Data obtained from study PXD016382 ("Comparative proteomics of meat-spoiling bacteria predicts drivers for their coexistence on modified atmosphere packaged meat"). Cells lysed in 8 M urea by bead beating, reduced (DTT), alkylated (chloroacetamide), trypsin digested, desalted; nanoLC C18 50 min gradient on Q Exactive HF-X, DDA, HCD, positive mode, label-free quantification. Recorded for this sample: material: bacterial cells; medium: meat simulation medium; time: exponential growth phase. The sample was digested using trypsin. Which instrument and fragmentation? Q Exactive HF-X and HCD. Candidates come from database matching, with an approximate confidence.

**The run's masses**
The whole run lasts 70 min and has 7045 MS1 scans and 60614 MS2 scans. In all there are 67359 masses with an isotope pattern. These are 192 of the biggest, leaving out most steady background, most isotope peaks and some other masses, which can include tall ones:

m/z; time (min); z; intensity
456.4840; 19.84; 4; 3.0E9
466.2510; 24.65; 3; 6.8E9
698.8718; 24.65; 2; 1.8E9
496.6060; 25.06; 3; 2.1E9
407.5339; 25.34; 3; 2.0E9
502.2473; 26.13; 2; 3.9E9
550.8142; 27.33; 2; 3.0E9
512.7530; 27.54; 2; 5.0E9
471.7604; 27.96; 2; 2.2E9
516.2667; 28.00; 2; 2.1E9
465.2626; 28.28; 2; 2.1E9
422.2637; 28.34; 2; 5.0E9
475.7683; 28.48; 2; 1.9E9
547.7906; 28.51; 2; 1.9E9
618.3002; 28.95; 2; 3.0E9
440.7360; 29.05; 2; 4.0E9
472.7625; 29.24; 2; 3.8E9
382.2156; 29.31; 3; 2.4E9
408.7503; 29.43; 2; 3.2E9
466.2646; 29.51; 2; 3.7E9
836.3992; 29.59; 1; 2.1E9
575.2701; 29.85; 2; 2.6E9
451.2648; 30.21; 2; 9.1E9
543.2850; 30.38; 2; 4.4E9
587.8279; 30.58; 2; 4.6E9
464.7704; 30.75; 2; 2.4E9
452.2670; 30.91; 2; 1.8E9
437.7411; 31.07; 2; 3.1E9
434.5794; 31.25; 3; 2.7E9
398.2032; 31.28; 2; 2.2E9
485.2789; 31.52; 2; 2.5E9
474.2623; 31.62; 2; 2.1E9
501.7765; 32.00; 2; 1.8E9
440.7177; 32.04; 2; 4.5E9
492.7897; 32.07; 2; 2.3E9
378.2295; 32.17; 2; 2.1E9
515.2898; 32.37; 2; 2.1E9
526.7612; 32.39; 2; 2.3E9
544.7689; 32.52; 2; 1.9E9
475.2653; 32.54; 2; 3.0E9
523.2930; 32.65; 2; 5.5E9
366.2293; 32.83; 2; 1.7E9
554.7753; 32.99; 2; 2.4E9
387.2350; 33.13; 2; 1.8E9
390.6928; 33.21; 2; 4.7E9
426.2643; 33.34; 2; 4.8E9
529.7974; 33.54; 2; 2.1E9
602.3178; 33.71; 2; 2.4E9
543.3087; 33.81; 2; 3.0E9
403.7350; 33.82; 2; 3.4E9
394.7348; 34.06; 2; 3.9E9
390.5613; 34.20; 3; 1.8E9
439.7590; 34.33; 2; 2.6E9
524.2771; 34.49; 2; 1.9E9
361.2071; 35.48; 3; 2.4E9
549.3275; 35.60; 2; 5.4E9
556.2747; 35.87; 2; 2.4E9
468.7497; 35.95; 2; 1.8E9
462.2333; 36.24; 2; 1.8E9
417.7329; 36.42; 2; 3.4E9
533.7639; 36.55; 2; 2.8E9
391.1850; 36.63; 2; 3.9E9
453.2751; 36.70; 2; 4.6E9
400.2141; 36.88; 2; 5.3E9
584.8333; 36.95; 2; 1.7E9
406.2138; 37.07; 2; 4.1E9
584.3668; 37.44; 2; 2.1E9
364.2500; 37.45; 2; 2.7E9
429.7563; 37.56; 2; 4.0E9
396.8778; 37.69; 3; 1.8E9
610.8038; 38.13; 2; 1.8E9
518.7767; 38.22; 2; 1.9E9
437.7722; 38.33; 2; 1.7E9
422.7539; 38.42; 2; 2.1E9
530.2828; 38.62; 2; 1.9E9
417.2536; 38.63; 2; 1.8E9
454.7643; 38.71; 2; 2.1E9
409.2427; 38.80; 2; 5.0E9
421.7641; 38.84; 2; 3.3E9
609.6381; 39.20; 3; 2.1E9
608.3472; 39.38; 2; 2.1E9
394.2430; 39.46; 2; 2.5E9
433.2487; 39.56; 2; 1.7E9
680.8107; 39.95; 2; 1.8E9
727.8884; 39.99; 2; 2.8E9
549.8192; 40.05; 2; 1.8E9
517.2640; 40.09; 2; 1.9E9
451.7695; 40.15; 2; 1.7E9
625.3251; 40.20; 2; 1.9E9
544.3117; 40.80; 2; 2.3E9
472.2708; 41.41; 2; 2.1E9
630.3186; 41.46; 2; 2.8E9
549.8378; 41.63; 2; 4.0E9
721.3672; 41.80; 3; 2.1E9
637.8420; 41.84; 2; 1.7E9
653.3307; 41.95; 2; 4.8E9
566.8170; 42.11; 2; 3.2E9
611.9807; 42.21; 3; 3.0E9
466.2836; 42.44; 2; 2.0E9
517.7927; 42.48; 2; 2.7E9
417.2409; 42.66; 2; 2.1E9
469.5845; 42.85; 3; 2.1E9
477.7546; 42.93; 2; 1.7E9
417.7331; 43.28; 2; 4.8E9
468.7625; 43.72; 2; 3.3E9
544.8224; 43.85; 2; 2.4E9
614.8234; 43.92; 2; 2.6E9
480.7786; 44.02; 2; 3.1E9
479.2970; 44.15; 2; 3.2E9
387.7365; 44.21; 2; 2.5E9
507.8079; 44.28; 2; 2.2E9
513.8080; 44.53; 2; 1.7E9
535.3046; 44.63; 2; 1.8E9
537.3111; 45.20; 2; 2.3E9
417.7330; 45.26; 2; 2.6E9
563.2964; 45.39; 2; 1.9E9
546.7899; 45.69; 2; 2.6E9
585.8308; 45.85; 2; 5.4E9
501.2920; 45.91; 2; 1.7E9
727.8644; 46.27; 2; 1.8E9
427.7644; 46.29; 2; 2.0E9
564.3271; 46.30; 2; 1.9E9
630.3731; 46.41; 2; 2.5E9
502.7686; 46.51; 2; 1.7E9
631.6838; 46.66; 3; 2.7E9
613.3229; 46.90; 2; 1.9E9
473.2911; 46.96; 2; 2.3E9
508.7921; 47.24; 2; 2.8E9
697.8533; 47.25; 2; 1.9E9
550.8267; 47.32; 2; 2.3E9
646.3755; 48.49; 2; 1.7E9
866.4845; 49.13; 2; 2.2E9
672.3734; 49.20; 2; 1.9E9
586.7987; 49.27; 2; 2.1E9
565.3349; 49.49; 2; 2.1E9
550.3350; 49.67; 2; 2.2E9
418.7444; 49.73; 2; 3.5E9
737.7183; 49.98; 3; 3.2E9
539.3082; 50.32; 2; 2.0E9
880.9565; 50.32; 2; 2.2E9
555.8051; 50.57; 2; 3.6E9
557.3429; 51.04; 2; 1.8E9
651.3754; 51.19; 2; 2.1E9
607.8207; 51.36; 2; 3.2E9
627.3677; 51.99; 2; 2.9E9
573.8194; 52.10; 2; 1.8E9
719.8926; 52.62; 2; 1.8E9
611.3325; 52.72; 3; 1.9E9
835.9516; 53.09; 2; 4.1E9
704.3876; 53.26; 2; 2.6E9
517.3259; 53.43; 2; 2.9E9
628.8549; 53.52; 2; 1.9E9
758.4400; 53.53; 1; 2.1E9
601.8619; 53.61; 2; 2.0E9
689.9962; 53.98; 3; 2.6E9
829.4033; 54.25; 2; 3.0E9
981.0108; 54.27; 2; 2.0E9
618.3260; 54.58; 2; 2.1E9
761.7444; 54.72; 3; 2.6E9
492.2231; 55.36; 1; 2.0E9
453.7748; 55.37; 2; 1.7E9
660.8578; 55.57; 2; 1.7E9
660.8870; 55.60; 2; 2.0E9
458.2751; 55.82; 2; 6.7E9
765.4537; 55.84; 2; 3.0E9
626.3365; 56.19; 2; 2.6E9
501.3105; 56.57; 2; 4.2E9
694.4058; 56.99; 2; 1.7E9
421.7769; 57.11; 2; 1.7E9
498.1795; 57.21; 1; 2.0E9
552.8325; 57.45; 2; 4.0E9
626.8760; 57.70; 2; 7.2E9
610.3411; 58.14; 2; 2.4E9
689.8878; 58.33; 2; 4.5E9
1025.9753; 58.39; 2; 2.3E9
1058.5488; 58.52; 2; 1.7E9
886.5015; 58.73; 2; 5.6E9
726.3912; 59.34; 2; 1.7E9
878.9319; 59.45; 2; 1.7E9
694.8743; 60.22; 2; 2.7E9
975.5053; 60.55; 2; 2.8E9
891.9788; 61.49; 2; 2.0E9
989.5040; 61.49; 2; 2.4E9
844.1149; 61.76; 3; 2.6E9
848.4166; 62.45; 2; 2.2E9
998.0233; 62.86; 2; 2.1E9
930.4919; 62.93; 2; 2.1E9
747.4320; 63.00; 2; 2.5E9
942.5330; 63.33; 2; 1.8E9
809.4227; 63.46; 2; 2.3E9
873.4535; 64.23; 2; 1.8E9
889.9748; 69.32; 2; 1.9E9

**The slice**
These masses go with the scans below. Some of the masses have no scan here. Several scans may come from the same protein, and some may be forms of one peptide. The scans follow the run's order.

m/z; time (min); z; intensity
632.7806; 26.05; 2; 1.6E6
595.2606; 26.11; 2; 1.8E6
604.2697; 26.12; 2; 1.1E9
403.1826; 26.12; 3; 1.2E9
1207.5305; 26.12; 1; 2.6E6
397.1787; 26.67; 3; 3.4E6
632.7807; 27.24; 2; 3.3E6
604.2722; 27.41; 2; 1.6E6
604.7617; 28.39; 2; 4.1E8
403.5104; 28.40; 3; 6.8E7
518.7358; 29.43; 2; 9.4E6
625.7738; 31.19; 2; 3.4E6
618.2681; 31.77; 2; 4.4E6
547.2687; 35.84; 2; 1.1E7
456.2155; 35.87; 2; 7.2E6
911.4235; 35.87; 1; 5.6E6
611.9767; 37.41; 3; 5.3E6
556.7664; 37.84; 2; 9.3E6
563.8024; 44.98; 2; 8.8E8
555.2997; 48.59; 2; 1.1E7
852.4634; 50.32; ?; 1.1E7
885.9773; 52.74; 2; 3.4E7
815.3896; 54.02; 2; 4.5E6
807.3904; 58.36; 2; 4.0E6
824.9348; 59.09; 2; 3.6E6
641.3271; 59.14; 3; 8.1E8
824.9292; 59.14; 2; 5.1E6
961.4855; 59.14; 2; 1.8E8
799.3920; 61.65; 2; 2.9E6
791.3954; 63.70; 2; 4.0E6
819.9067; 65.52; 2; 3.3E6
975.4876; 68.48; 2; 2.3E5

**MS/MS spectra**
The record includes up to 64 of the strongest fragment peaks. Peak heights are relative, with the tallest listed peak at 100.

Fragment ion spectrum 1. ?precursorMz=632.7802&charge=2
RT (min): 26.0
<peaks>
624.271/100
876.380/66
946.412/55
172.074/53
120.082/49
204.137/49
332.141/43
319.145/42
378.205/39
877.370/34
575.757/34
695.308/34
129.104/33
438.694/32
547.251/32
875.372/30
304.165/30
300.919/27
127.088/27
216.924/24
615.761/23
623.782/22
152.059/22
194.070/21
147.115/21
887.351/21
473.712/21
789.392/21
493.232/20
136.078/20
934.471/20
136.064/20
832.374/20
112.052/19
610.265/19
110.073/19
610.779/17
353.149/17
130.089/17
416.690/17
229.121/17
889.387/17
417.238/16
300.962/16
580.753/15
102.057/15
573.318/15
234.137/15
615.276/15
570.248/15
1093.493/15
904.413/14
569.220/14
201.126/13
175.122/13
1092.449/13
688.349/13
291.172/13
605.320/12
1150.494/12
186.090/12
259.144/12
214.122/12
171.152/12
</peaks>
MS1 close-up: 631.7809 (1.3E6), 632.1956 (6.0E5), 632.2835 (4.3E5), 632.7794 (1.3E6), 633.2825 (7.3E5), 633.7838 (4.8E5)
What each peak is: no assignments
Possible identities: none found

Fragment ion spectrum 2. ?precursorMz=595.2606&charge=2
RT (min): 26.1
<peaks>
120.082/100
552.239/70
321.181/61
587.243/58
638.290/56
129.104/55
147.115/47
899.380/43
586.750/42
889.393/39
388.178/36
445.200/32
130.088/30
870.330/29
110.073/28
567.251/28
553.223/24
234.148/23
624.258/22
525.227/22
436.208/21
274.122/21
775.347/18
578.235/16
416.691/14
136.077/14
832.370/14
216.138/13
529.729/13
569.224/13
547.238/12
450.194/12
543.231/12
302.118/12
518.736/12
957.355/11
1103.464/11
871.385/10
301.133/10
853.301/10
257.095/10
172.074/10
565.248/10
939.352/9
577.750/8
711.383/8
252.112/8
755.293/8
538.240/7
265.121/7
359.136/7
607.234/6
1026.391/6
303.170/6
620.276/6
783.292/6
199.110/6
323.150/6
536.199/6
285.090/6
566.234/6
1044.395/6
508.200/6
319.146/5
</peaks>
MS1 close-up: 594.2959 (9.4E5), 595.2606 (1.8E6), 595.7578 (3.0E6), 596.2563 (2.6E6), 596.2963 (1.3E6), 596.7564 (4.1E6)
What each peak is: no assignments
Possible identities: no confident match

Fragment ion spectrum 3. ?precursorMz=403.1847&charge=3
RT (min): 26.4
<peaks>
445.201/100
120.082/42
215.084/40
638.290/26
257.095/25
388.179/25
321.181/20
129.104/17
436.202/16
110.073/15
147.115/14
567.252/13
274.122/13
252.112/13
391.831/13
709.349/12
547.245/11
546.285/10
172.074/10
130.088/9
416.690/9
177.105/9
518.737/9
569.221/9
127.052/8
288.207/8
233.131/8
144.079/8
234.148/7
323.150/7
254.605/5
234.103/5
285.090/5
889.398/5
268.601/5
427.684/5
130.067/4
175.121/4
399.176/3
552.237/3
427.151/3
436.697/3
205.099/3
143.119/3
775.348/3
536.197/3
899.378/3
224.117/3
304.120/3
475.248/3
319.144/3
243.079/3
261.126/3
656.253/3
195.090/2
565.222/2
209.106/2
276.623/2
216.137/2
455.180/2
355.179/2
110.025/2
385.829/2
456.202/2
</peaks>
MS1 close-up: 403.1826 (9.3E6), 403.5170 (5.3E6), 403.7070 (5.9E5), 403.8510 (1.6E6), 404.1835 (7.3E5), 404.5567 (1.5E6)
What each peak is: 147.115 y1 +K, 234.148 y2 +S, 321.181 y3 +S, 567.252 y5 +MD, 638.290 y6 +A, 775.348 y7 +H, 388.179 y7^2+, 416.690 y8^2+ +G, 889.398 y9 +G, 445.201 y9^2+, 518.737 y10^2+ +F, 547.245 y11^2+ +G, 172.074 b2 +NG, 319.144 b3 +F, 129.104 y1-18, 130.088 y1-17, 216.137 y2-18, 552.237 b6-18, 276.623 b6-18^2+, 144.079 a2, 177.105 int(GF-28), 195.090 int(GH), 205.099 int(GF), 209.106 int(HA), 252.112 int(GGH), 323.150 int(GGHA), 455.180 int(HAMD), 110.073 imm H, 120.082 imm F
Possible identities: {"NGFGGHAMDSSK": "90%"}
From: 6-phosphogluconate dehydrogenase, decarboxylating (gnd, A0A9Q3XT22)

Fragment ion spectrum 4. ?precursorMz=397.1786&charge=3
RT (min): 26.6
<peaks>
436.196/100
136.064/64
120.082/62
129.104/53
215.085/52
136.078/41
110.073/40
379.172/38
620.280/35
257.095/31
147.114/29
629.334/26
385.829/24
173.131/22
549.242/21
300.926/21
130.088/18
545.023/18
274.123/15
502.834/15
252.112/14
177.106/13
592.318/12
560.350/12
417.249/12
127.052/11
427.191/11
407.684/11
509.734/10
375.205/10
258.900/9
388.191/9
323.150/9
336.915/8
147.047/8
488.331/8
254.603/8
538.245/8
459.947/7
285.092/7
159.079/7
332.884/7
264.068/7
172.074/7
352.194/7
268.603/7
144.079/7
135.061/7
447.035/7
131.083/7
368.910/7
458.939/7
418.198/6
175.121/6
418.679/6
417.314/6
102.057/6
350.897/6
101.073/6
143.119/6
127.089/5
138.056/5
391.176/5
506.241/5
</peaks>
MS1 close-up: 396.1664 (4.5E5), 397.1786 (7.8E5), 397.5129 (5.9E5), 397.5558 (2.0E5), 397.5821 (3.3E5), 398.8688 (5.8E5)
What each peak is: 147.114 y1 +K, 418.198 y4 +D[Dehydrated]SS, 549.242 y5 +M, 620.280 y6 +A, 379.172 y7^2+ +H, 407.684 y8^2+ +G, 436.196 y9^2+ +G, 509.734 y10^2+ +F, 538.245 y11^2+ +G, 172.074 b2 +NG, 129.104 y1-18, 130.088 y1-17, 427.191 y9-18^2+, 144.079 a2, 391.176 precursor-18^3+, 252.112 int(GGH), 323.150 int(GGHA), 110.073 imm H, 120.082 imm F
Possible identities: {"NGFGGHAMD[Dehydrated]SSK": "45%", "NGFGGHAMDS[Dehydrated]SK": "20%", "NGFGGHAMDSS[Dehydrated]K": "20%"}
The site of the modification is ambiguous.
From: 6-phosphogluconate dehydrogenase, decarboxylating (gnd, A0A9Q3XT22)

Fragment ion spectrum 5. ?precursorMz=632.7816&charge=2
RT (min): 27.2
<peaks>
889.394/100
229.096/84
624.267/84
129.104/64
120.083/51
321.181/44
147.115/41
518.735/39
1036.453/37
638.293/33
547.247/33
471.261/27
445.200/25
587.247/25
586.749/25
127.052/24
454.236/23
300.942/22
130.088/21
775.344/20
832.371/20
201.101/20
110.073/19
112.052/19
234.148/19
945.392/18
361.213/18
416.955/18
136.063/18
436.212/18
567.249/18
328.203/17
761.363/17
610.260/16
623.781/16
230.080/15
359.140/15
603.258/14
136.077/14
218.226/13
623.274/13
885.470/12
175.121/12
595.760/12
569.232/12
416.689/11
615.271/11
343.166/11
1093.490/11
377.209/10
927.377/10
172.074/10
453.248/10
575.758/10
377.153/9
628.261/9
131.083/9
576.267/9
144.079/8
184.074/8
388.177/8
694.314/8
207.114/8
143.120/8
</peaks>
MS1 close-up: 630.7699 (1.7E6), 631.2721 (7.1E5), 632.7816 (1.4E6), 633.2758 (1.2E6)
What each peak is: no assignments
Possible identities: no reliable match

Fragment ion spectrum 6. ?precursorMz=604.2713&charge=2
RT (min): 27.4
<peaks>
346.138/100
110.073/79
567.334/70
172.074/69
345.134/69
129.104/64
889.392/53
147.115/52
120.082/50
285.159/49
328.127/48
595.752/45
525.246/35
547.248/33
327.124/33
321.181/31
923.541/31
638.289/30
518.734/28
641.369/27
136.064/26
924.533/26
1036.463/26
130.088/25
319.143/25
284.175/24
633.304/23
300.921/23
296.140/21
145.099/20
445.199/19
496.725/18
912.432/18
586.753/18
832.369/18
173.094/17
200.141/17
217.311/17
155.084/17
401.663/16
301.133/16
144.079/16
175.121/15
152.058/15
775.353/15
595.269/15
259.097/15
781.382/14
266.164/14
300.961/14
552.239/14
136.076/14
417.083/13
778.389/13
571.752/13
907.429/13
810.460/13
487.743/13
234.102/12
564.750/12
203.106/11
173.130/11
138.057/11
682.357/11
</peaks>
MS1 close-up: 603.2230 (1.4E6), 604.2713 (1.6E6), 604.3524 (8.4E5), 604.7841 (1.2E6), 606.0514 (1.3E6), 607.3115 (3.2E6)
The same neutral mass as scan 3, in a different charge state. The peaks in common include that scan's y1, y3, y6, y7, y9, y9^2+, y10^2+ and y11^2+.
What each peak is: 147.115 y1 +K, 321.181 y3 +SS, 638.289 y6 +AMD, 775.353 y7 +H, 832.369 y8 +G, 889.392 y9 +G, 445.199 y9^2+, 1036.463 y10 +F, 518.734 y10^2+, 547.248 y11^2+ +G, 172.074 b2 +NG, 319.143 b3 +F, 129.104 y1-18, 130.088 y1-17, 301.133 b3-18, 552.239 b6-18, 144.079 a2, 595.269 precursor-18^2+, 595.752 precursor-17^2+, 110.073 imm H, 120.082 imm F
Possible identities: {"NGFGGHAMDSSK": "99%"}
From: 6-phosphogluconate dehydrogenase, decarboxylating (gnd, A0A9Q3XT22)

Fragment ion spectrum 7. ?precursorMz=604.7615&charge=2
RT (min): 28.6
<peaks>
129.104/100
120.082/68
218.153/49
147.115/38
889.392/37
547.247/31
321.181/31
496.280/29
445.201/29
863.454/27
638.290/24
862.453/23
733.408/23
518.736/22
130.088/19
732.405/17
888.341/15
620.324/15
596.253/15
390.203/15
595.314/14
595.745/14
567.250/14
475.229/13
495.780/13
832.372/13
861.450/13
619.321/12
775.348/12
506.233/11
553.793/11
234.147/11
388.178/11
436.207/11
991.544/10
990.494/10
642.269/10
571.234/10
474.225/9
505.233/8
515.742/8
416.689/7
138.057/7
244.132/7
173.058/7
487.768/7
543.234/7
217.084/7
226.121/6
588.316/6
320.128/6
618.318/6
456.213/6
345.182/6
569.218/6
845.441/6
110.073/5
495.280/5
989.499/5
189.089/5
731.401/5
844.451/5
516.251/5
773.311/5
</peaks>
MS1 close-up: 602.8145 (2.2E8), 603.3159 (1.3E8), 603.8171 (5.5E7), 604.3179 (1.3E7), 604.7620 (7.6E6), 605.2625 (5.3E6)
Relative to scan 3, this peptide measures about 0.98 Da heavier. Shared peaks include scan 3's y6, y7, y7^2+, y8^2+, y9, y9^2+, y10^2+ and y11^2+. Moved by the same mass: that scan's b3 to 320.128.
What each peak is: 147.115 y1 +K, 234.147 y2 +S, 321.181 y3 +S, 436.207 y4 +D, 567.250 y5 +M, 638.290 y6 +A, 775.348 y7 +H, 388.178 y7^2+, 832.372 y8 +G, 416.689 y8^2+, 889.392 y9 +G, 445.201 y9^2+, 518.736 y10^2+ +F, 547.247 y11^2+ +G, 173.058 b2 +N[Deamidated]G, 320.128 b3 +F, 571.234 b6 +GGH, 642.269 b7 +A, 773.311 b8 +M, 888.341 b9 +D, 129.104 y1-18, 130.088 y1-17, 543.234 a6, 596.253 precursor-17^2+, 110.073 imm H, 120.082 imm F
Possible identities: {"N[Deamidated]GFGGHAMDSSK": "99%"}
From: 6-phosphogluconate dehydrogenase, decarboxylating (gnd, A0A9Q3XT22)

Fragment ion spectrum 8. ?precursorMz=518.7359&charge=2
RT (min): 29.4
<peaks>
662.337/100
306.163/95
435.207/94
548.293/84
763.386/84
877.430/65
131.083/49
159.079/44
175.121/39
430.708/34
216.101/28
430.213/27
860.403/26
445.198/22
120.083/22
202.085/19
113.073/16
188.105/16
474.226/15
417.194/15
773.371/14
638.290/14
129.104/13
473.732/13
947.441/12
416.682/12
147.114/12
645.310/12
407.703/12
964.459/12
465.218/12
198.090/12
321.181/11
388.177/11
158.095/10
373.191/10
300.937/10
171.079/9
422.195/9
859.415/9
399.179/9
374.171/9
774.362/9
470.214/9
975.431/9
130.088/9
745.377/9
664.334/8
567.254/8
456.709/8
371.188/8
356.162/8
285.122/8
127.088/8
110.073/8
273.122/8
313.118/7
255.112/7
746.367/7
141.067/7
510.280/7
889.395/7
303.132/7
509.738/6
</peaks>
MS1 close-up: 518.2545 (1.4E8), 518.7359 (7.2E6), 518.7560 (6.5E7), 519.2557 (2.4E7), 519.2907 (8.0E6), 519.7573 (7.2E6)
Relative to scan 6, the neutral mass is about 171.07 Da lighter. The peaks in common include scan 6's y1, y3, y6, y9 and y9^2+.
What each peak is: 147.114 y1 +K, 321.181 y3 +SS, 567.254 y5 +MD, 638.290 y6 +A, 388.177 y7^2+ +H, 416.682 y8^2+ +G, 889.395 y9 +G, 445.198 y9^2+, 399.179 b4, 470.214 b5 +A, 129.104 y1-18, 130.088 y1-17, 371.188 a4, 509.738 precursor-18^2+, 110.073 imm H, 120.083 imm F
Possible identities: {"FGGHAMDSSK": "90%"}
From: 6-phosphogluconate dehydrogenase, decarboxylating (gnd, A0A9Q3XT22)

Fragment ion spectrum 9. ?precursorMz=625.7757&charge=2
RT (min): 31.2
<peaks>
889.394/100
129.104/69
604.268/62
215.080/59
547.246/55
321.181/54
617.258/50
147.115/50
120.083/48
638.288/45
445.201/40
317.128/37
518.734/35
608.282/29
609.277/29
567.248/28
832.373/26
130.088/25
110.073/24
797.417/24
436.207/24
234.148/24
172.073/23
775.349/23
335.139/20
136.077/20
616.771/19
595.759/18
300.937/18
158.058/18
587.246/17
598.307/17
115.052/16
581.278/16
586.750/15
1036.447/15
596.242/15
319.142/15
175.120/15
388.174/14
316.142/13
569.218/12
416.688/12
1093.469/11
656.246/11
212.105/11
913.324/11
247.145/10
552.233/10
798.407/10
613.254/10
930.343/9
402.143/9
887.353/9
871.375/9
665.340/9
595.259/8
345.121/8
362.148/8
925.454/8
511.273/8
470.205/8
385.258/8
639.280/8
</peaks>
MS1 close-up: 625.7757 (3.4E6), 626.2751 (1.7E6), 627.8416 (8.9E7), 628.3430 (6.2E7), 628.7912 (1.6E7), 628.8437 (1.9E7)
Compared with scan 3, this peptide measures about 43.00 Da heavier. Shared peaks include scan 3's y6, y7, y7^2+, y8^2+, y9, y9^2+, y10^2+ and y11^2+. Shifted by that mass: that scan's b2 to 215.080, b3 to 362.148.
What each peak is: 147.115 y1 +K, 234.148 y2 +S, 321.181 y3 +S, 436.207 y4 +D, 567.248 y5 +M, 638.288 y6 +A, 775.349 y7 +H, 388.174 y7^2+, 832.373 y8 +G, 416.688 y8^2+, 889.394 y9 +G, 445.201 y9^2+, 1036.447 y10 +F, 518.734 y10^2+, 1093.469 y11 +G, 547.246 y11^2+, 158.058 b1 +[Carbamyl]-N, 215.080 b2 +G, 362.148 b3 +F, 613.254 b6 +GGH, 129.104 y1-18, 130.088 y1-17, 871.375 y9-18, 345.121 b3-17, 402.143 b4-17, 913.324 b9-17, 616.771 precursor-18^2+, 617.258 precursor-17^2+, 115.052 int(GG), 319.142 int(GFGG), 110.073 imm H, 120.083 imm F
Possible identities: {"[Carbamyl]-NGFGGHAMDSSK": "85%"}
From: 6-phosphogluconate dehydrogenase, decarboxylating (gnd, A0A9Q3XT22)

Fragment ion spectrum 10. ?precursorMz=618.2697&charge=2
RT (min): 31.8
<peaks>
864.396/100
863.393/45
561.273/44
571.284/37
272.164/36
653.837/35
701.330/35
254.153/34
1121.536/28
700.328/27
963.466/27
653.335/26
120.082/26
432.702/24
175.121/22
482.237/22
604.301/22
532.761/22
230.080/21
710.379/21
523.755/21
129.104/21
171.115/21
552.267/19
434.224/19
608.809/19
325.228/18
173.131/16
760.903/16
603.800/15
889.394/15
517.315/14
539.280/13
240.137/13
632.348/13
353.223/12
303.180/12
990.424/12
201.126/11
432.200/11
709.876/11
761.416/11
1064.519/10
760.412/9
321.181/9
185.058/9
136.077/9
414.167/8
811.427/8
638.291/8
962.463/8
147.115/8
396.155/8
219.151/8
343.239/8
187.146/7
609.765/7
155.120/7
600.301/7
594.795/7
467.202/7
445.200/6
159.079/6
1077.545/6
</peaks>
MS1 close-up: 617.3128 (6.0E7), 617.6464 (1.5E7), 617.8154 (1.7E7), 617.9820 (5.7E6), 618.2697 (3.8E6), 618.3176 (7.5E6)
What each peak is: 147.115 y1 +K, 321.181 y3 +SS, 638.291 y6 +AMD, 889.394 y9 +GGH, 445.200 y9^2+, 129.104 y1-18, 120.082 imm F
Possible identities: {"[Formyl]-NGFGGHAMDSSK": "30%"}
From: 6-phosphogluconate dehydrogenase, decarboxylating (gnd, A0A9Q3XT22), if the peptide is right

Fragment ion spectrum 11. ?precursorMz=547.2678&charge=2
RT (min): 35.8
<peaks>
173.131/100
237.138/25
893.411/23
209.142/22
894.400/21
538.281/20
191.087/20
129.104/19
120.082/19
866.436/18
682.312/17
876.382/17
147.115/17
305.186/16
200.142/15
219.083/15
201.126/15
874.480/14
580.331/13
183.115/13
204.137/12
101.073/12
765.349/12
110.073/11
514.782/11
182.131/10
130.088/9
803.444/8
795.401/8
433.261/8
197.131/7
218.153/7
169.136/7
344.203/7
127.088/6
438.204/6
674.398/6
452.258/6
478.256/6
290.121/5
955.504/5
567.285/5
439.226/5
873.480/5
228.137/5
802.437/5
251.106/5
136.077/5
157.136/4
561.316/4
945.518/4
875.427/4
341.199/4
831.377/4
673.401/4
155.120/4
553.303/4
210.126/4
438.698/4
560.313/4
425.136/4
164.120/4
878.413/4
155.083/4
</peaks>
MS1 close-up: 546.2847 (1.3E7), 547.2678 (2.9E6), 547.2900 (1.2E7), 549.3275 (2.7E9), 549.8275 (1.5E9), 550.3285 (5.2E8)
What each peak is: 147.115 y1 +K, 204.137 y2 +G, 305.186 y3 +T, 452.258 y4 +F, 553.303 y5 +T, 765.349 y7 +D[Dehydrated]D, 893.411 y8 +Q, 201.126 b2 +SL, 129.104 y1-18, 130.088 y1-17, 876.382 y8-17, 438.204 y8-18^2+, 438.698 y8-17^2+, 183.115 b2-18, 173.131 a2, 101.073 imm Q, 120.082 imm F
Possible identities: {"SLQD[Dehydrated]DTFTGK": "40%", "SLQDD[Dehydrated]TFTGK": "40%"}
The site of the modification is ambiguous.
From: 6-phosphogluconate dehydrogenase, decarboxylating (gnd, A0A9Q3XT22)

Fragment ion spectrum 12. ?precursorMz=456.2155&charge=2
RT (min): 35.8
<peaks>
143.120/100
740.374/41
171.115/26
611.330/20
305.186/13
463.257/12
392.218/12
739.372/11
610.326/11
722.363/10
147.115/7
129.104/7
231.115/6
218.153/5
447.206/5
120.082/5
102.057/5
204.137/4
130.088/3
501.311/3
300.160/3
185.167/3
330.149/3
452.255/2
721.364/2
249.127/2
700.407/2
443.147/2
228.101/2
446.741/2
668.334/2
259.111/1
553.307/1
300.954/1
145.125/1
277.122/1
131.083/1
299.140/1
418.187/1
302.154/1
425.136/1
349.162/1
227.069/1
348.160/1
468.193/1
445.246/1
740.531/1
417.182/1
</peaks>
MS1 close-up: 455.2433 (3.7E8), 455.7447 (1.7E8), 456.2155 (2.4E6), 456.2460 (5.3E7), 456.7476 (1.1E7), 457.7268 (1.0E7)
What each peak is: 147.115 y1 +K, 204.137 y2 +G, 305.186 y3 +T, 452.255 y4 +F, 553.307 y5 +T, 668.334 y6 +D, 129.104 y1-18, 130.088 y1-17, 227.069 b2-17, 443.147 b4-17, 447.206 precursor-18^2+, 120.082 imm F
Possible identities: {"QDDTFTGK": "90%"}
From: 6-phosphogluconate dehydrogenase, decarboxylating (gnd, A0A9Q3XT22)

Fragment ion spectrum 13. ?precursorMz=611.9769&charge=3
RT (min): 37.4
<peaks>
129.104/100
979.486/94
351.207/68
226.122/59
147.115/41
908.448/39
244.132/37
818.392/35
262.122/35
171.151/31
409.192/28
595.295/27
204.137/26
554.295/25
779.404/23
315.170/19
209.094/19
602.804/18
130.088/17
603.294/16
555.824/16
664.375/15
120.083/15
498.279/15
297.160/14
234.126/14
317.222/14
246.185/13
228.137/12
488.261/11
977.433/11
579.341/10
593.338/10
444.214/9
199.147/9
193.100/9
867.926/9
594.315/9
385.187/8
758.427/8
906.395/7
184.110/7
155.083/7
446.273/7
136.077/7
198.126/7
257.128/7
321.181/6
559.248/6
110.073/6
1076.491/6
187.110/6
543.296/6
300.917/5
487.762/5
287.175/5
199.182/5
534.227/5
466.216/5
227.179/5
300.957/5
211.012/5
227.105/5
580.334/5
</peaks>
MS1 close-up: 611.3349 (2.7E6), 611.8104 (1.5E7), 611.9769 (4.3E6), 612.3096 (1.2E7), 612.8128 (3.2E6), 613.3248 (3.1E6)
What each peak is: 147.115 y1 +K, 321.181 y3 +SS, 818.392 y16^2+, 867.926 y17^2+ +V, 199.147 b2 +VV, 129.104 y1-18, 130.088 y1-17, 171.151 a2, 110.073 imm H, 120.083 imm F
Possible identities: {"VVSALRN[Deamidated]GFGGHAMDSSK": "50%"}
From: 6-phosphogluconate dehydrogenase, decarboxylating (gnd, A0A9Q3XT22), if the peptide is right

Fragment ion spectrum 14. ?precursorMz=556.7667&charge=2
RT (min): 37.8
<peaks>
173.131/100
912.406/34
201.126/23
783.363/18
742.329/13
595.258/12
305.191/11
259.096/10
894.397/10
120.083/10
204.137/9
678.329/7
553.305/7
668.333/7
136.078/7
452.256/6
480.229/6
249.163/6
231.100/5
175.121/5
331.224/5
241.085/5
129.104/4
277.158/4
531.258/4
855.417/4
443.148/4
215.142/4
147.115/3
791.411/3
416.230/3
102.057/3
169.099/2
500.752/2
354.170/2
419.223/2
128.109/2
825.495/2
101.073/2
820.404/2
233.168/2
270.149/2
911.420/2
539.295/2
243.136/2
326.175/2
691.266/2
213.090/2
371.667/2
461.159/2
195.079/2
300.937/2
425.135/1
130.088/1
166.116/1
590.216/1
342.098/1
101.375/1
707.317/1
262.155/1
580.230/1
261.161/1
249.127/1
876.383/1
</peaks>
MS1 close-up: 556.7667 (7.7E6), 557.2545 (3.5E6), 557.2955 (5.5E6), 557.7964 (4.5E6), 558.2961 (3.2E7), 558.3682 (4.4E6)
Compared with scan 12, the neutral mass is about 201.10 Da heavier. Shared peaks include that scan's y1, y2, y4, y5 and y6.
What each peak is: 147.115 y1 +K, 204.137 y2 +G, 452.256 y4 +FT, 553.305 y5 +T, 277.158 y5^2+, 668.333 y6 +D, 783.363 y7 +D, 912.406 y8 +Q[Deamidated], 201.126 b2 +SL, 129.104 y1-18, 130.088 y1-17, 894.397 y8-18, 173.131 a2, 215.142 int(LQ[Deamidated]-28), 243.136 int(LQ[Deamidated]), 249.127 int(TF), 461.159 int(Q[Deamidated]DDT), 120.083 imm F
Possible identities: {"SLQ[Deamidated]DDTFTGK": "99%"}
From: 6-phosphogluconate dehydrogenase, decarboxylating (gnd, A0A9Q3XT22)

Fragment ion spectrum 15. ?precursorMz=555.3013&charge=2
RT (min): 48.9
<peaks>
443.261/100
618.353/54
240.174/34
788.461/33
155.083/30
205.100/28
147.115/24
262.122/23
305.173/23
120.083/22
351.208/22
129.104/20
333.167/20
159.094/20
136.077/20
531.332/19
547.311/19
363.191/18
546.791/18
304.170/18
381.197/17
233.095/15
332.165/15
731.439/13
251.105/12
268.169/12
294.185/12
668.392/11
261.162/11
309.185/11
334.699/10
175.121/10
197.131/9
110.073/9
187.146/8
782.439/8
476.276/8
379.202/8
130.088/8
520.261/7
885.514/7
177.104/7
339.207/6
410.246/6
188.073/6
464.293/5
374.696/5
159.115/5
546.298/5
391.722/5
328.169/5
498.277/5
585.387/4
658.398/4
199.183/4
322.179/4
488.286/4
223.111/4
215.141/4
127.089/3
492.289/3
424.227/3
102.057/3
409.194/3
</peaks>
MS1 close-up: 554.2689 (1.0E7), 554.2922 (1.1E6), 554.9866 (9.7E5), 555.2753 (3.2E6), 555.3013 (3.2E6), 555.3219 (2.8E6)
What each peak is: 175.121 y1 +R, 531.332 y5, 668.392 y6 +H, 334.699 y6^2+, 782.439 y7 +N, 391.722 y7^2+, 328.169 b2 +[Formyl]-LW, 546.298 precursor-18^2+, 546.791 precursor-17^2+, 110.073 imm H, 159.094 imm W
Possible identities: {"[Formyl]-LWNHGSVIR": "35%"}
From: 6-phosphogluconate dehydrogenase, decarboxylating (gnd, A0A9Q3XT22), if the peptide is right

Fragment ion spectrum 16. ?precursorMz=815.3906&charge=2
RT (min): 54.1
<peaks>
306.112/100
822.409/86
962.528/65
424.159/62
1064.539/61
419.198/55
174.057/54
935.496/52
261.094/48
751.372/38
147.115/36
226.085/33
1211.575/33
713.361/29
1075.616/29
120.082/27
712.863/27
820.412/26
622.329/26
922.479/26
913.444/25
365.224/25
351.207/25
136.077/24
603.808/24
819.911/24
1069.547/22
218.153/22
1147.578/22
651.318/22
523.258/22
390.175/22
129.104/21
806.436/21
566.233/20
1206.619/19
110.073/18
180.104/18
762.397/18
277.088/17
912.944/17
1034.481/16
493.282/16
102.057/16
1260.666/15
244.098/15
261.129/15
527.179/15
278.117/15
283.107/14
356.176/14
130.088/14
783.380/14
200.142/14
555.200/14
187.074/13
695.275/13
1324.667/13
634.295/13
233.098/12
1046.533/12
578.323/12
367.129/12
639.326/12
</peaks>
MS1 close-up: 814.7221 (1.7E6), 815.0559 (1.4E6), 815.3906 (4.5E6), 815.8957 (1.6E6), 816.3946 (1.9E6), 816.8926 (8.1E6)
What each peak is: 147.115 y1 +K, 218.153 y2 +A, 365.224 y3 +F, 493.282 y4 +Q, 622.329 y5 +E, 751.372 y6 +E, 822.409 y7 +A, 935.496 y8 +L, 1064.539 y9 +E, 1211.575 y10 +M[Oxidation], 1324.667 y11 +L, 306.112 b2 +SW[Dioxidation], 419.198 b3 +L, 566.233 b4 +M[Oxidation], 695.275 b5 +E, 129.104 y1-18, 130.088 y1-17, 200.142 y2-18, 1046.533 y9-18, 1147.578 y10-64, 1260.666 y11-64, 278.117 a2, 390.175 int(LM[Oxidation]E), 102.057 imm E, 120.082 imm F
Possible identities: {"SW[Dioxidation]LM[Oxidation]ELAEEQFAK": "90%"}
From: 6-phosphogluconate dehydrogenase, decarboxylating (gnd, A0A9Q3XT22)

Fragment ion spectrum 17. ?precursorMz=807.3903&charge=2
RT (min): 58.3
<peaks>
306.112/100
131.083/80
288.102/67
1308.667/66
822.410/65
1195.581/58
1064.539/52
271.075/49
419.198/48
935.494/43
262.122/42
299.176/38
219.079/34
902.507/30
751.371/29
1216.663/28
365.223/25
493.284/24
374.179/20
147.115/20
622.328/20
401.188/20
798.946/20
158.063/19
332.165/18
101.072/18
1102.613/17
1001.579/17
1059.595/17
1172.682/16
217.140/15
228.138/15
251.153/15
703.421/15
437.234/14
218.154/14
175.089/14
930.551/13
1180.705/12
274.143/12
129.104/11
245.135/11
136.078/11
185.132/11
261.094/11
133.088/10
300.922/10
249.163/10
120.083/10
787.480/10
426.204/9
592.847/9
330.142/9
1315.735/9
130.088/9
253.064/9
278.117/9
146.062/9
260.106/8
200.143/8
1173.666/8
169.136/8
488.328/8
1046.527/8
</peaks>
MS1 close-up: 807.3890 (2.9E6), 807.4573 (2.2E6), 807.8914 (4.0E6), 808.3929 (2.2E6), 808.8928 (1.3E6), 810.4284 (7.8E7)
Relative to scan 16, this peptide measures about 16.00 Da lighter. Recurring here: scan 16's y2, y3, y4, y5, y6, y7, y8 and y9. Shifted by that mass: that scan's y10 to 1195.581, y11 to 1308.667.
What each peak is: 147.115 y1 +K, 218.154 y2 +A, 365.223 y3 +F, 493.284 y4 +Q, 622.328 y5 +E, 751.371 y6 +E, 822.410 y7 +A, 935.494 y8 +L, 1064.539 y9 +E, 1195.581 y10 +M, 1308.667 y11 +L, 306.112 b2 +SW[Dioxidation], 419.198 b3 +L, 129.104 y1-18, 130.088 y1-17, 200.143 y2-18, 1046.527 y9-18, 288.102 b2-18, 401.188 b3-18, 278.117 a2, 185.132 int(LA), 217.140 int(LM-28), 245.135 int(LM), 261.094 int(ME), 332.165 int(W[Dioxidation]L), 374.179 int(LME), 101.072 imm Q, 120.083 imm F
Possible identities: {"SW[Dioxidation]LMELAEEQFAK": "90%"}
From: 6-phosphogluconate dehydrogenase, decarboxylating (gnd, A0A9Q3XT22)

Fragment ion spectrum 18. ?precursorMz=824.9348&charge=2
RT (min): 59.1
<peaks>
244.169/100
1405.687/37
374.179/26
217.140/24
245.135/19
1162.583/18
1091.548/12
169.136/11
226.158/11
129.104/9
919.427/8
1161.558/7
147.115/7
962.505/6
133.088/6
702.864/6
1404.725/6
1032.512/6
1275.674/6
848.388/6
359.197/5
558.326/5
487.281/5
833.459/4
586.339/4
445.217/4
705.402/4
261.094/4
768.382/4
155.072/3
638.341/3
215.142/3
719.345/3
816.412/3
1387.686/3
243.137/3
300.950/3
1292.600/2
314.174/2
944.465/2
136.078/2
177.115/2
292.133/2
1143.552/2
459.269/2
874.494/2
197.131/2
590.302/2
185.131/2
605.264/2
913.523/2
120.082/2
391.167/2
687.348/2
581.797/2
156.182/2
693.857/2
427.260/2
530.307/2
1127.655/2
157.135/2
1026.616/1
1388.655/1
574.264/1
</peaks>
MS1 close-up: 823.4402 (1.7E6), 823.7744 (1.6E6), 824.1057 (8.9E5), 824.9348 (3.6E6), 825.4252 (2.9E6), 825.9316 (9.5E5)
What each peak is: 147.115 y1 +K, 244.169 y2 +P, 359.197 y3 +D, 558.326 y5 +AK, 705.402 y6 +F, 833.459 y7 +Q, 962.505 y8 +E, 1091.548 y9 +E, 1162.583 y10 +A, 581.797 y10^2+, 1275.674 y11 +L, 638.341 y11^2+, 1404.725 y12 +E, 702.864 y12^2+, 768.382 y13^2+ +M, 245.135 b2 +LM, 374.179 b3 +E, 687.348 b6 +LAE, 1405.687 b12, 129.104 y1-18, 226.158 y2-18, 1387.686 y12-17, 693.857 y12-18^2+, 1388.655 b12-17, 217.140 a2, 816.412 precursor-17^2+, 157.135 int(LA-28), 185.131 int(LA), 215.142 int(EL-28), 243.137 int(EL), 261.094 int(ME), 314.174 int(ELA), 445.217 int(MELA), 120.082 imm F
Possible identities: {"LMELAEEQFAKDPK": "90%"}
From: 6-phosphogluconate dehydrogenase, decarboxylating (gnd, A0A9Q3XT22)

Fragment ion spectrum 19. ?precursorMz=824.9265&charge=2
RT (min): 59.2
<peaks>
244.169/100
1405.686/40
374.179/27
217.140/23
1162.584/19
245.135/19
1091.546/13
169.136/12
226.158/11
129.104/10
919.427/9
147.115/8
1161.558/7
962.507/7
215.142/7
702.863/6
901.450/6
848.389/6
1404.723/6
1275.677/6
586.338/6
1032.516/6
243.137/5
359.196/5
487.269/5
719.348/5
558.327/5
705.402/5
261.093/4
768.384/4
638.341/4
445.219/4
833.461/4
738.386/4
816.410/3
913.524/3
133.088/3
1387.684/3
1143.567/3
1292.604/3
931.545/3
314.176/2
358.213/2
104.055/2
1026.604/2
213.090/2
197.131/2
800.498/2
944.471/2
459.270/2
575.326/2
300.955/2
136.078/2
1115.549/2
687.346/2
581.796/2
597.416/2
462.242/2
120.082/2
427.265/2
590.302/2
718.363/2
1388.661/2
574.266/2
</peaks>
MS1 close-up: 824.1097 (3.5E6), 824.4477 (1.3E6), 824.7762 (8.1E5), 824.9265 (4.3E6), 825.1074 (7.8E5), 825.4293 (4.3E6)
Same precursor as scan 18 and at about the same time. The peaks in common include that scan's y9, y10, y10^2+, y11, y11^2+, y12, y12^2+ and y13^2+.
What each peak is: 147.115 y1 +K, 244.169 y2 +P, 359.196 y3 +D, 558.327 y5 +AK, 705.402 y6 +F, 833.461 y7 +Q, 962.507 y8 +E, 1091.546 y9 +E, 1162.584 y10 +A, 581.796 y10^2+, 1275.677 y11 +L, 638.341 y11^2+, 1404.723 y12 +E, 702.863 y12^2+, 768.384 y13^2+ +M, 245.135 b2 +LM, 374.179 b3 +E, 487.269 b4 +L, 687.346 b6 +AE, 1405.686 b12, 129.104 y1-18, 226.158 y2-18, 1387.684 y12-17, 1388.661 b12-17, 217.140 a2, 459.270 a4, 816.410 precursor-17^2+, 213.090 int(DP), 215.142 int(EL-28), 243.137 int(EL), 261.093 int(ME), 314.176 int(ELA), 445.219 int(MELA), 462.242 int(FAKD), 104.055 imm M, 120.082 imm F
Possible identities: {"LMELAEEQFAKDPK": "99%"}
From: 6-phosphogluconate dehydrogenase, decarboxylating (gnd, A0A9Q3XT22)

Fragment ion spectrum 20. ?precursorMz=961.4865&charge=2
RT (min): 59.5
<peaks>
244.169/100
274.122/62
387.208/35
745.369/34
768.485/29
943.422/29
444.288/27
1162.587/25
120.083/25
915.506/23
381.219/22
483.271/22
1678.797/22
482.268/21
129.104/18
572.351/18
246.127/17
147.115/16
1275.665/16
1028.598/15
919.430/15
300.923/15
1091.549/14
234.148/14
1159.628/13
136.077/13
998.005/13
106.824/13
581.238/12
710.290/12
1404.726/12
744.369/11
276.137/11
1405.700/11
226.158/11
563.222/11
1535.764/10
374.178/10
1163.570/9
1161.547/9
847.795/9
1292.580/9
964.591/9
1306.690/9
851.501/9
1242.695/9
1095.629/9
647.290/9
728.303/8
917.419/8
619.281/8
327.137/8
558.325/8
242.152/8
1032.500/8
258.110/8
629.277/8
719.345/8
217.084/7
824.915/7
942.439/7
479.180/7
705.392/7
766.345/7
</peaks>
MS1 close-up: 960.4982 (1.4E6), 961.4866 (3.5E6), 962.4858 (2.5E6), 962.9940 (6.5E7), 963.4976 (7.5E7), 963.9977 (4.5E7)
Relative to scan 18, this peptide measures about 273.10 Da heavier. Shared peaks include scan 18's y1, y2, y5, y6, y9, y10, y11 and y12. Moved by the same mass: that scan's b3 to 647.290 (b5 here), b12 to 1678.797 (b14 here).
What each peak is: 147.115 y1 +K, 244.169 y2 +P, 558.325 y5 +AKD, 705.392 y6 +F, 1091.549 y9 +EEQ, 1162.587 y10 +A, 1275.665 y11 +L, 1404.726 y12 +E, 1535.764 y13 +M, 824.915 y14^2+ +L, 274.122 b2 +SW, 387.208 b3 +L, 647.290 b5 +ME, 1678.797 b14, 129.104 y1-18, 226.158 y2-18, 629.277 b5-18, 942.439 b8-18, 246.127 a2, 374.178 int(LME), 120.083 imm F
Possible identities: {"SWLMELAEEQFAKDPK": "99%"}
From: 6-phosphogluconate dehydrogenase, decarboxylating (gnd, A0A9Q3XT22)

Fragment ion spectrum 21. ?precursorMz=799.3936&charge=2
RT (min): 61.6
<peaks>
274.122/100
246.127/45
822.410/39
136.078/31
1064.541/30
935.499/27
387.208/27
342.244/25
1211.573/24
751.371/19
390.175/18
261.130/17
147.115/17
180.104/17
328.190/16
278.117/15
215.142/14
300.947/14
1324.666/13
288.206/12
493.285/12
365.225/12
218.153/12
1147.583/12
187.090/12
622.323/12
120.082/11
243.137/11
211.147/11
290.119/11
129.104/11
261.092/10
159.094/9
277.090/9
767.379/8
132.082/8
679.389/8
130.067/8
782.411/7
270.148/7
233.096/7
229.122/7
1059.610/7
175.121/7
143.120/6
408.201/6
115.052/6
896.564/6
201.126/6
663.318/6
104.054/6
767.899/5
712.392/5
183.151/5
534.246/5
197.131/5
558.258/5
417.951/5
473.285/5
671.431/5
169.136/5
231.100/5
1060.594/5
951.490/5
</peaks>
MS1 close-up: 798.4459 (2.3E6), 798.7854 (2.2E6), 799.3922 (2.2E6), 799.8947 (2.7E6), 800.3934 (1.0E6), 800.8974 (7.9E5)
Compared with scan 16, this peptide measures about 31.99 Da lighter. Recurring here: that scan's y4, y5, y6, y7, y8, y9, y10 and y11. Shifted by that mass: scan 16's b2 to 274.122, b3 to 387.208, b4 to 534.246.
What each peak is: 147.115 y1 +K, 218.153 y2 +A, 365.225 y3 +F, 493.285 y4 +Q, 622.323 y5 +E, 751.371 y6 +E, 822.410 y7 +A, 935.499 y8 +L, 1064.541 y9 +E, 1211.573 y10 +M[Oxidation], 1324.666 y11 +L, 274.122 b2 +SW, 387.208 b3 +L, 534.246 b4 +M[Oxidation], 129.104 y1-18, 201.126 y2-17, 1147.583 y10-64, 246.127 a2, 215.142 int(EL-28), 243.137 int(EL), 261.130 int(LM[Oxidation]), 277.090 int(M[Oxidation]E), 390.175 int(LM[Oxidation]E), 104.054 imm M, 120.082 imm F, 159.094 imm W
Possible identities: {"SWLM[Oxidation]ELAEEQFAK": "99%"}
From: 6-phosphogluconate dehydrogenase, decarboxylating (gnd, A0A9Q3XT22)

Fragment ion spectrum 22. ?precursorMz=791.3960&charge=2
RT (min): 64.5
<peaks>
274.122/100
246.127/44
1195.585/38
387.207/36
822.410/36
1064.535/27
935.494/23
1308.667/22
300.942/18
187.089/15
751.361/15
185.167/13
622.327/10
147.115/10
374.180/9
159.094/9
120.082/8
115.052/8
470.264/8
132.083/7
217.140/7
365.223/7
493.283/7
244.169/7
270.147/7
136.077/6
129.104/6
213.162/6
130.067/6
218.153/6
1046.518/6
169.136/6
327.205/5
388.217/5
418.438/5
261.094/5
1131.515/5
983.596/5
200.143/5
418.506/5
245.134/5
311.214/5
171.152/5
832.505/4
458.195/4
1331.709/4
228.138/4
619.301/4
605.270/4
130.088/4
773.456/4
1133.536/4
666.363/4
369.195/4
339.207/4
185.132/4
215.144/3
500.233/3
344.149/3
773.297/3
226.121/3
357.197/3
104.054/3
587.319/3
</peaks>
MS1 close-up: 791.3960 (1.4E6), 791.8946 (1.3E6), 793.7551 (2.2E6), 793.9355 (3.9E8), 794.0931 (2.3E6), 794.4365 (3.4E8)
Relative to scan 21, this peptide measures about 16.00 Da lighter. Recurring here: that scan's y1, y2, y3, y4, y5, y7, y8 and y9. Shifted by that mass: scan 21's y10 to 1195.585, y11 to 1308.667.
What each peak is: 147.115 y1 +K, 218.153 y2 +A, 365.223 y3 +F, 493.283 y4 +Q, 622.327 y5 +E, 822.410 y7 +AE, 935.494 y8 +L, 1064.535 y9 +E, 1195.585 y10 +M, 1308.667 y11 +L, 274.122 b2 +SW, 387.207 b3 +L, 129.104 y1-18, 130.088 y1-17, 200.143 y2-18, 369.195 b3-18, 246.127 a2, 185.132 int(LA), 217.140 int(LM-28), 245.134 int(LM), 261.094 int(ME), 374.180 int(LME), 458.195 int(AEEQ), 104.054 imm M, 120.082 imm F, 159.094 imm W
Possible identities: {"SWLMELAEEQFAK": "99%"}
From: 6-phosphogluconate dehydrogenase, decarboxylating (gnd, A0A9Q3XT22)

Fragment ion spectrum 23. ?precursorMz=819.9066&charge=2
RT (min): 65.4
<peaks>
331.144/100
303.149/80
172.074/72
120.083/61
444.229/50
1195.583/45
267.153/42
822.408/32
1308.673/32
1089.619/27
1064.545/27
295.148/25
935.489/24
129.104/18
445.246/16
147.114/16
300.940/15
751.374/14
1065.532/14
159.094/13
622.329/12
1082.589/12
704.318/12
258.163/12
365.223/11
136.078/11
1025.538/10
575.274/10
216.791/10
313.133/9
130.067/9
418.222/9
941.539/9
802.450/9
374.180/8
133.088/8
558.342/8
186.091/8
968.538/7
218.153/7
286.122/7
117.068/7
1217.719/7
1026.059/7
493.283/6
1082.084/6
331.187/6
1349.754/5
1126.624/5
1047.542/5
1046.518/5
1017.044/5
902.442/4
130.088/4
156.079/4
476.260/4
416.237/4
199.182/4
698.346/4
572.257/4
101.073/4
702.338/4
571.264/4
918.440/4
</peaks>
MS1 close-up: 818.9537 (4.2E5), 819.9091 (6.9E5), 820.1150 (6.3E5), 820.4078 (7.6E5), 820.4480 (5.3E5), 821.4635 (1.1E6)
Compared with scan 22, the neutral mass is about 57.02 Da heavier. Shared peaks include that scan's y3, y4, y5, y7, y8, y9, y10 and y11. Shifted by that mass: that scan's b2 to 331.144, b3 to 444.229.
What each peak is: 147.114 y1 +K, 218.153 y2 +A, 365.223 y3 +F, 493.283 y4 +Q, 622.329 y5 +E, 751.374 y6 +E, 822.408 y7 +A, 935.489 y8 +L, 1064.545 y9 +E, 1195.583 y10 +M, 1308.673 y11 +L, 331.144 b2 +[Carbamidomethyl]-SW, 444.229 b3 +L, 575.274 b4 +M, 704.318 b5 +E, 129.104 y1-18, 130.088 y1-17, 476.260 y4-17, 1046.518 y9-18, 313.133 b2-18, 117.068 a1, 303.149 a2, 416.237 a3, 374.180 int(LME), 101.073 imm Q, 120.083 imm F, 159.094 imm W
Possible identities: {"[Carbamidomethyl]-SWLMELAEEQFAK": "70%"}
From: 6-phosphogluconate dehydrogenase, decarboxylating (gnd, A0A9Q3XT22), if the peptide is right

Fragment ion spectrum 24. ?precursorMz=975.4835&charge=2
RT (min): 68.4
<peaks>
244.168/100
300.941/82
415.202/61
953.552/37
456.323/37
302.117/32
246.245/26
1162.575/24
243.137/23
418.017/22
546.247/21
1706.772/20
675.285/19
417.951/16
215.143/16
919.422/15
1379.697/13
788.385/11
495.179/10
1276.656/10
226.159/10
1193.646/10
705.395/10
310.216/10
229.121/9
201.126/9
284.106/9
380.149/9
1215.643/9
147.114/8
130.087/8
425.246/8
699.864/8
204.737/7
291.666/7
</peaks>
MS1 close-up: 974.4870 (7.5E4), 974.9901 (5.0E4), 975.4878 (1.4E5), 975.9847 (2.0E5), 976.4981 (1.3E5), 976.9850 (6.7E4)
Compared with scan 20, this peptide measures about 27.99 Da heavier. Shared peaks include scan 20's y1, y2, y6 and y10. Shifted by that mass: scan 20's b2 to 302.117, b3 to 415.202, b5 to 675.285, b14 to 1706.772.
What each peak is: 147.114 y1 +K, 244.168 y2 +P, 705.395 y6, 1162.575 y10, 302.117 b2 +[Formyl]-SW, 415.202 b3 +L, 546.247 b4 +M, 675.285 b5 +E, 788.385 b6 +L, 1706.772 b14, 130.087 y1-17, 226.159 y2-18, 284.106 b2-18, 215.143 int(EL-28), 243.137 int(EL)
Possible identities: {"[Formyl]-SWLMELAEEQFAKDPK": "75%", "S[Formyl]WLMELAEEQFAKDPK": "10%"}
The site of the modification is ambiguous.
From: 6-phosphogluconate dehydrogenase, decarboxylating (gnd, A0A9Q3XT22)

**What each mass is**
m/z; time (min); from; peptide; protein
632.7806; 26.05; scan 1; unassigned; -
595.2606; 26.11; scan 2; unassigned; -
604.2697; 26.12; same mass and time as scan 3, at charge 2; NGFGGHAMDSSK; gnd
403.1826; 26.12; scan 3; NGFGGHAMDSSK; gnd
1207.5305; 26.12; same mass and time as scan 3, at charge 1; NGFGGHAMDSSK; gnd
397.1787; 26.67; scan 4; NGFGGHAMD[Dehydrated]SSK (site uncertain); gnd
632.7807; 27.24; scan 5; unassigned; -
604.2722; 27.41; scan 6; NGFGGHAMDSSK; gnd
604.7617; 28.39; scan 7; N[Deamidated]GFGGHAMDSSK; gnd
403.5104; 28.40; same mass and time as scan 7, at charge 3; N[Deamidated]GFGGHAMDSSK; gnd
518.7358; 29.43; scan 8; FGGHAMDSSK; gnd
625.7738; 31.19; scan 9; [Carbamyl]-NGFGGHAMDSSK; gnd
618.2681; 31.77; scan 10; [Formyl]-NGFGGHAMDSSK (only a guess); gnd, if the peptide is right
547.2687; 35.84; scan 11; SLQD[Dehydrated]DTFTGK (site uncertain); gnd
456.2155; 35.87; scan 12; QDDTFTGK; gnd
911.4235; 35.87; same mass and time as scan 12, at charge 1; QDDTFTGK; gnd
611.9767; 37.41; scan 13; VVSALRN[Deamidated]GFGGHAMDSSK (only a guess); gnd, if the peptide is right
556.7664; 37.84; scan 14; SLQ[Deamidated]DDTFTGK; gnd
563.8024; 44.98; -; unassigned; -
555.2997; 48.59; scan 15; [Formyl]-LWNHGSVIR (only a guess); gnd, if the peptide is right
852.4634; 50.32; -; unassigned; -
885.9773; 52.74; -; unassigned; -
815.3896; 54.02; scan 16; SW[Dioxidation]LM[Oxidation]ELAEEQFAK; gnd
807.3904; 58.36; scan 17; SW[Dioxidation]LMELAEEQFAK; gnd
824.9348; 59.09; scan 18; LMELAEEQFAKDPK; gnd
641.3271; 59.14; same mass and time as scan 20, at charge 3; SWLMELAEEQFAKDPK; gnd
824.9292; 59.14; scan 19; LMELAEEQFAKDPK; gnd
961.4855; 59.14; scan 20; SWLMELAEEQFAKDPK; gnd
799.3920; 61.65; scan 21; SWLM[Oxidation]ELAEEQFAK; gnd
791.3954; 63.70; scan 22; SWLMELAEEQFAK; gnd
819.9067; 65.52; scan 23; [Carbamidomethyl]-SWLMELAEEQFAK (uncertain); gnd, if the peptide is right
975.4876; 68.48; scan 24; [Formyl]-SWLMELAEEQFAKDPK (site uncertain); gnd

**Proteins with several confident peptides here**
- Scans 3, 4, 6, 7, 8, 9, 11, 12, 14, 16, 17, 18, 19, 20, 21, 22 and 24: 7 peptides of 6-phosphogluconate dehydrogenase, decarboxylating (gnd, A0A9Q3XT22). These scans cover residues 219-234, 275-284 and 291-302 of its 302 residues. Scans 10, 13, 15 and 23 may belong here too.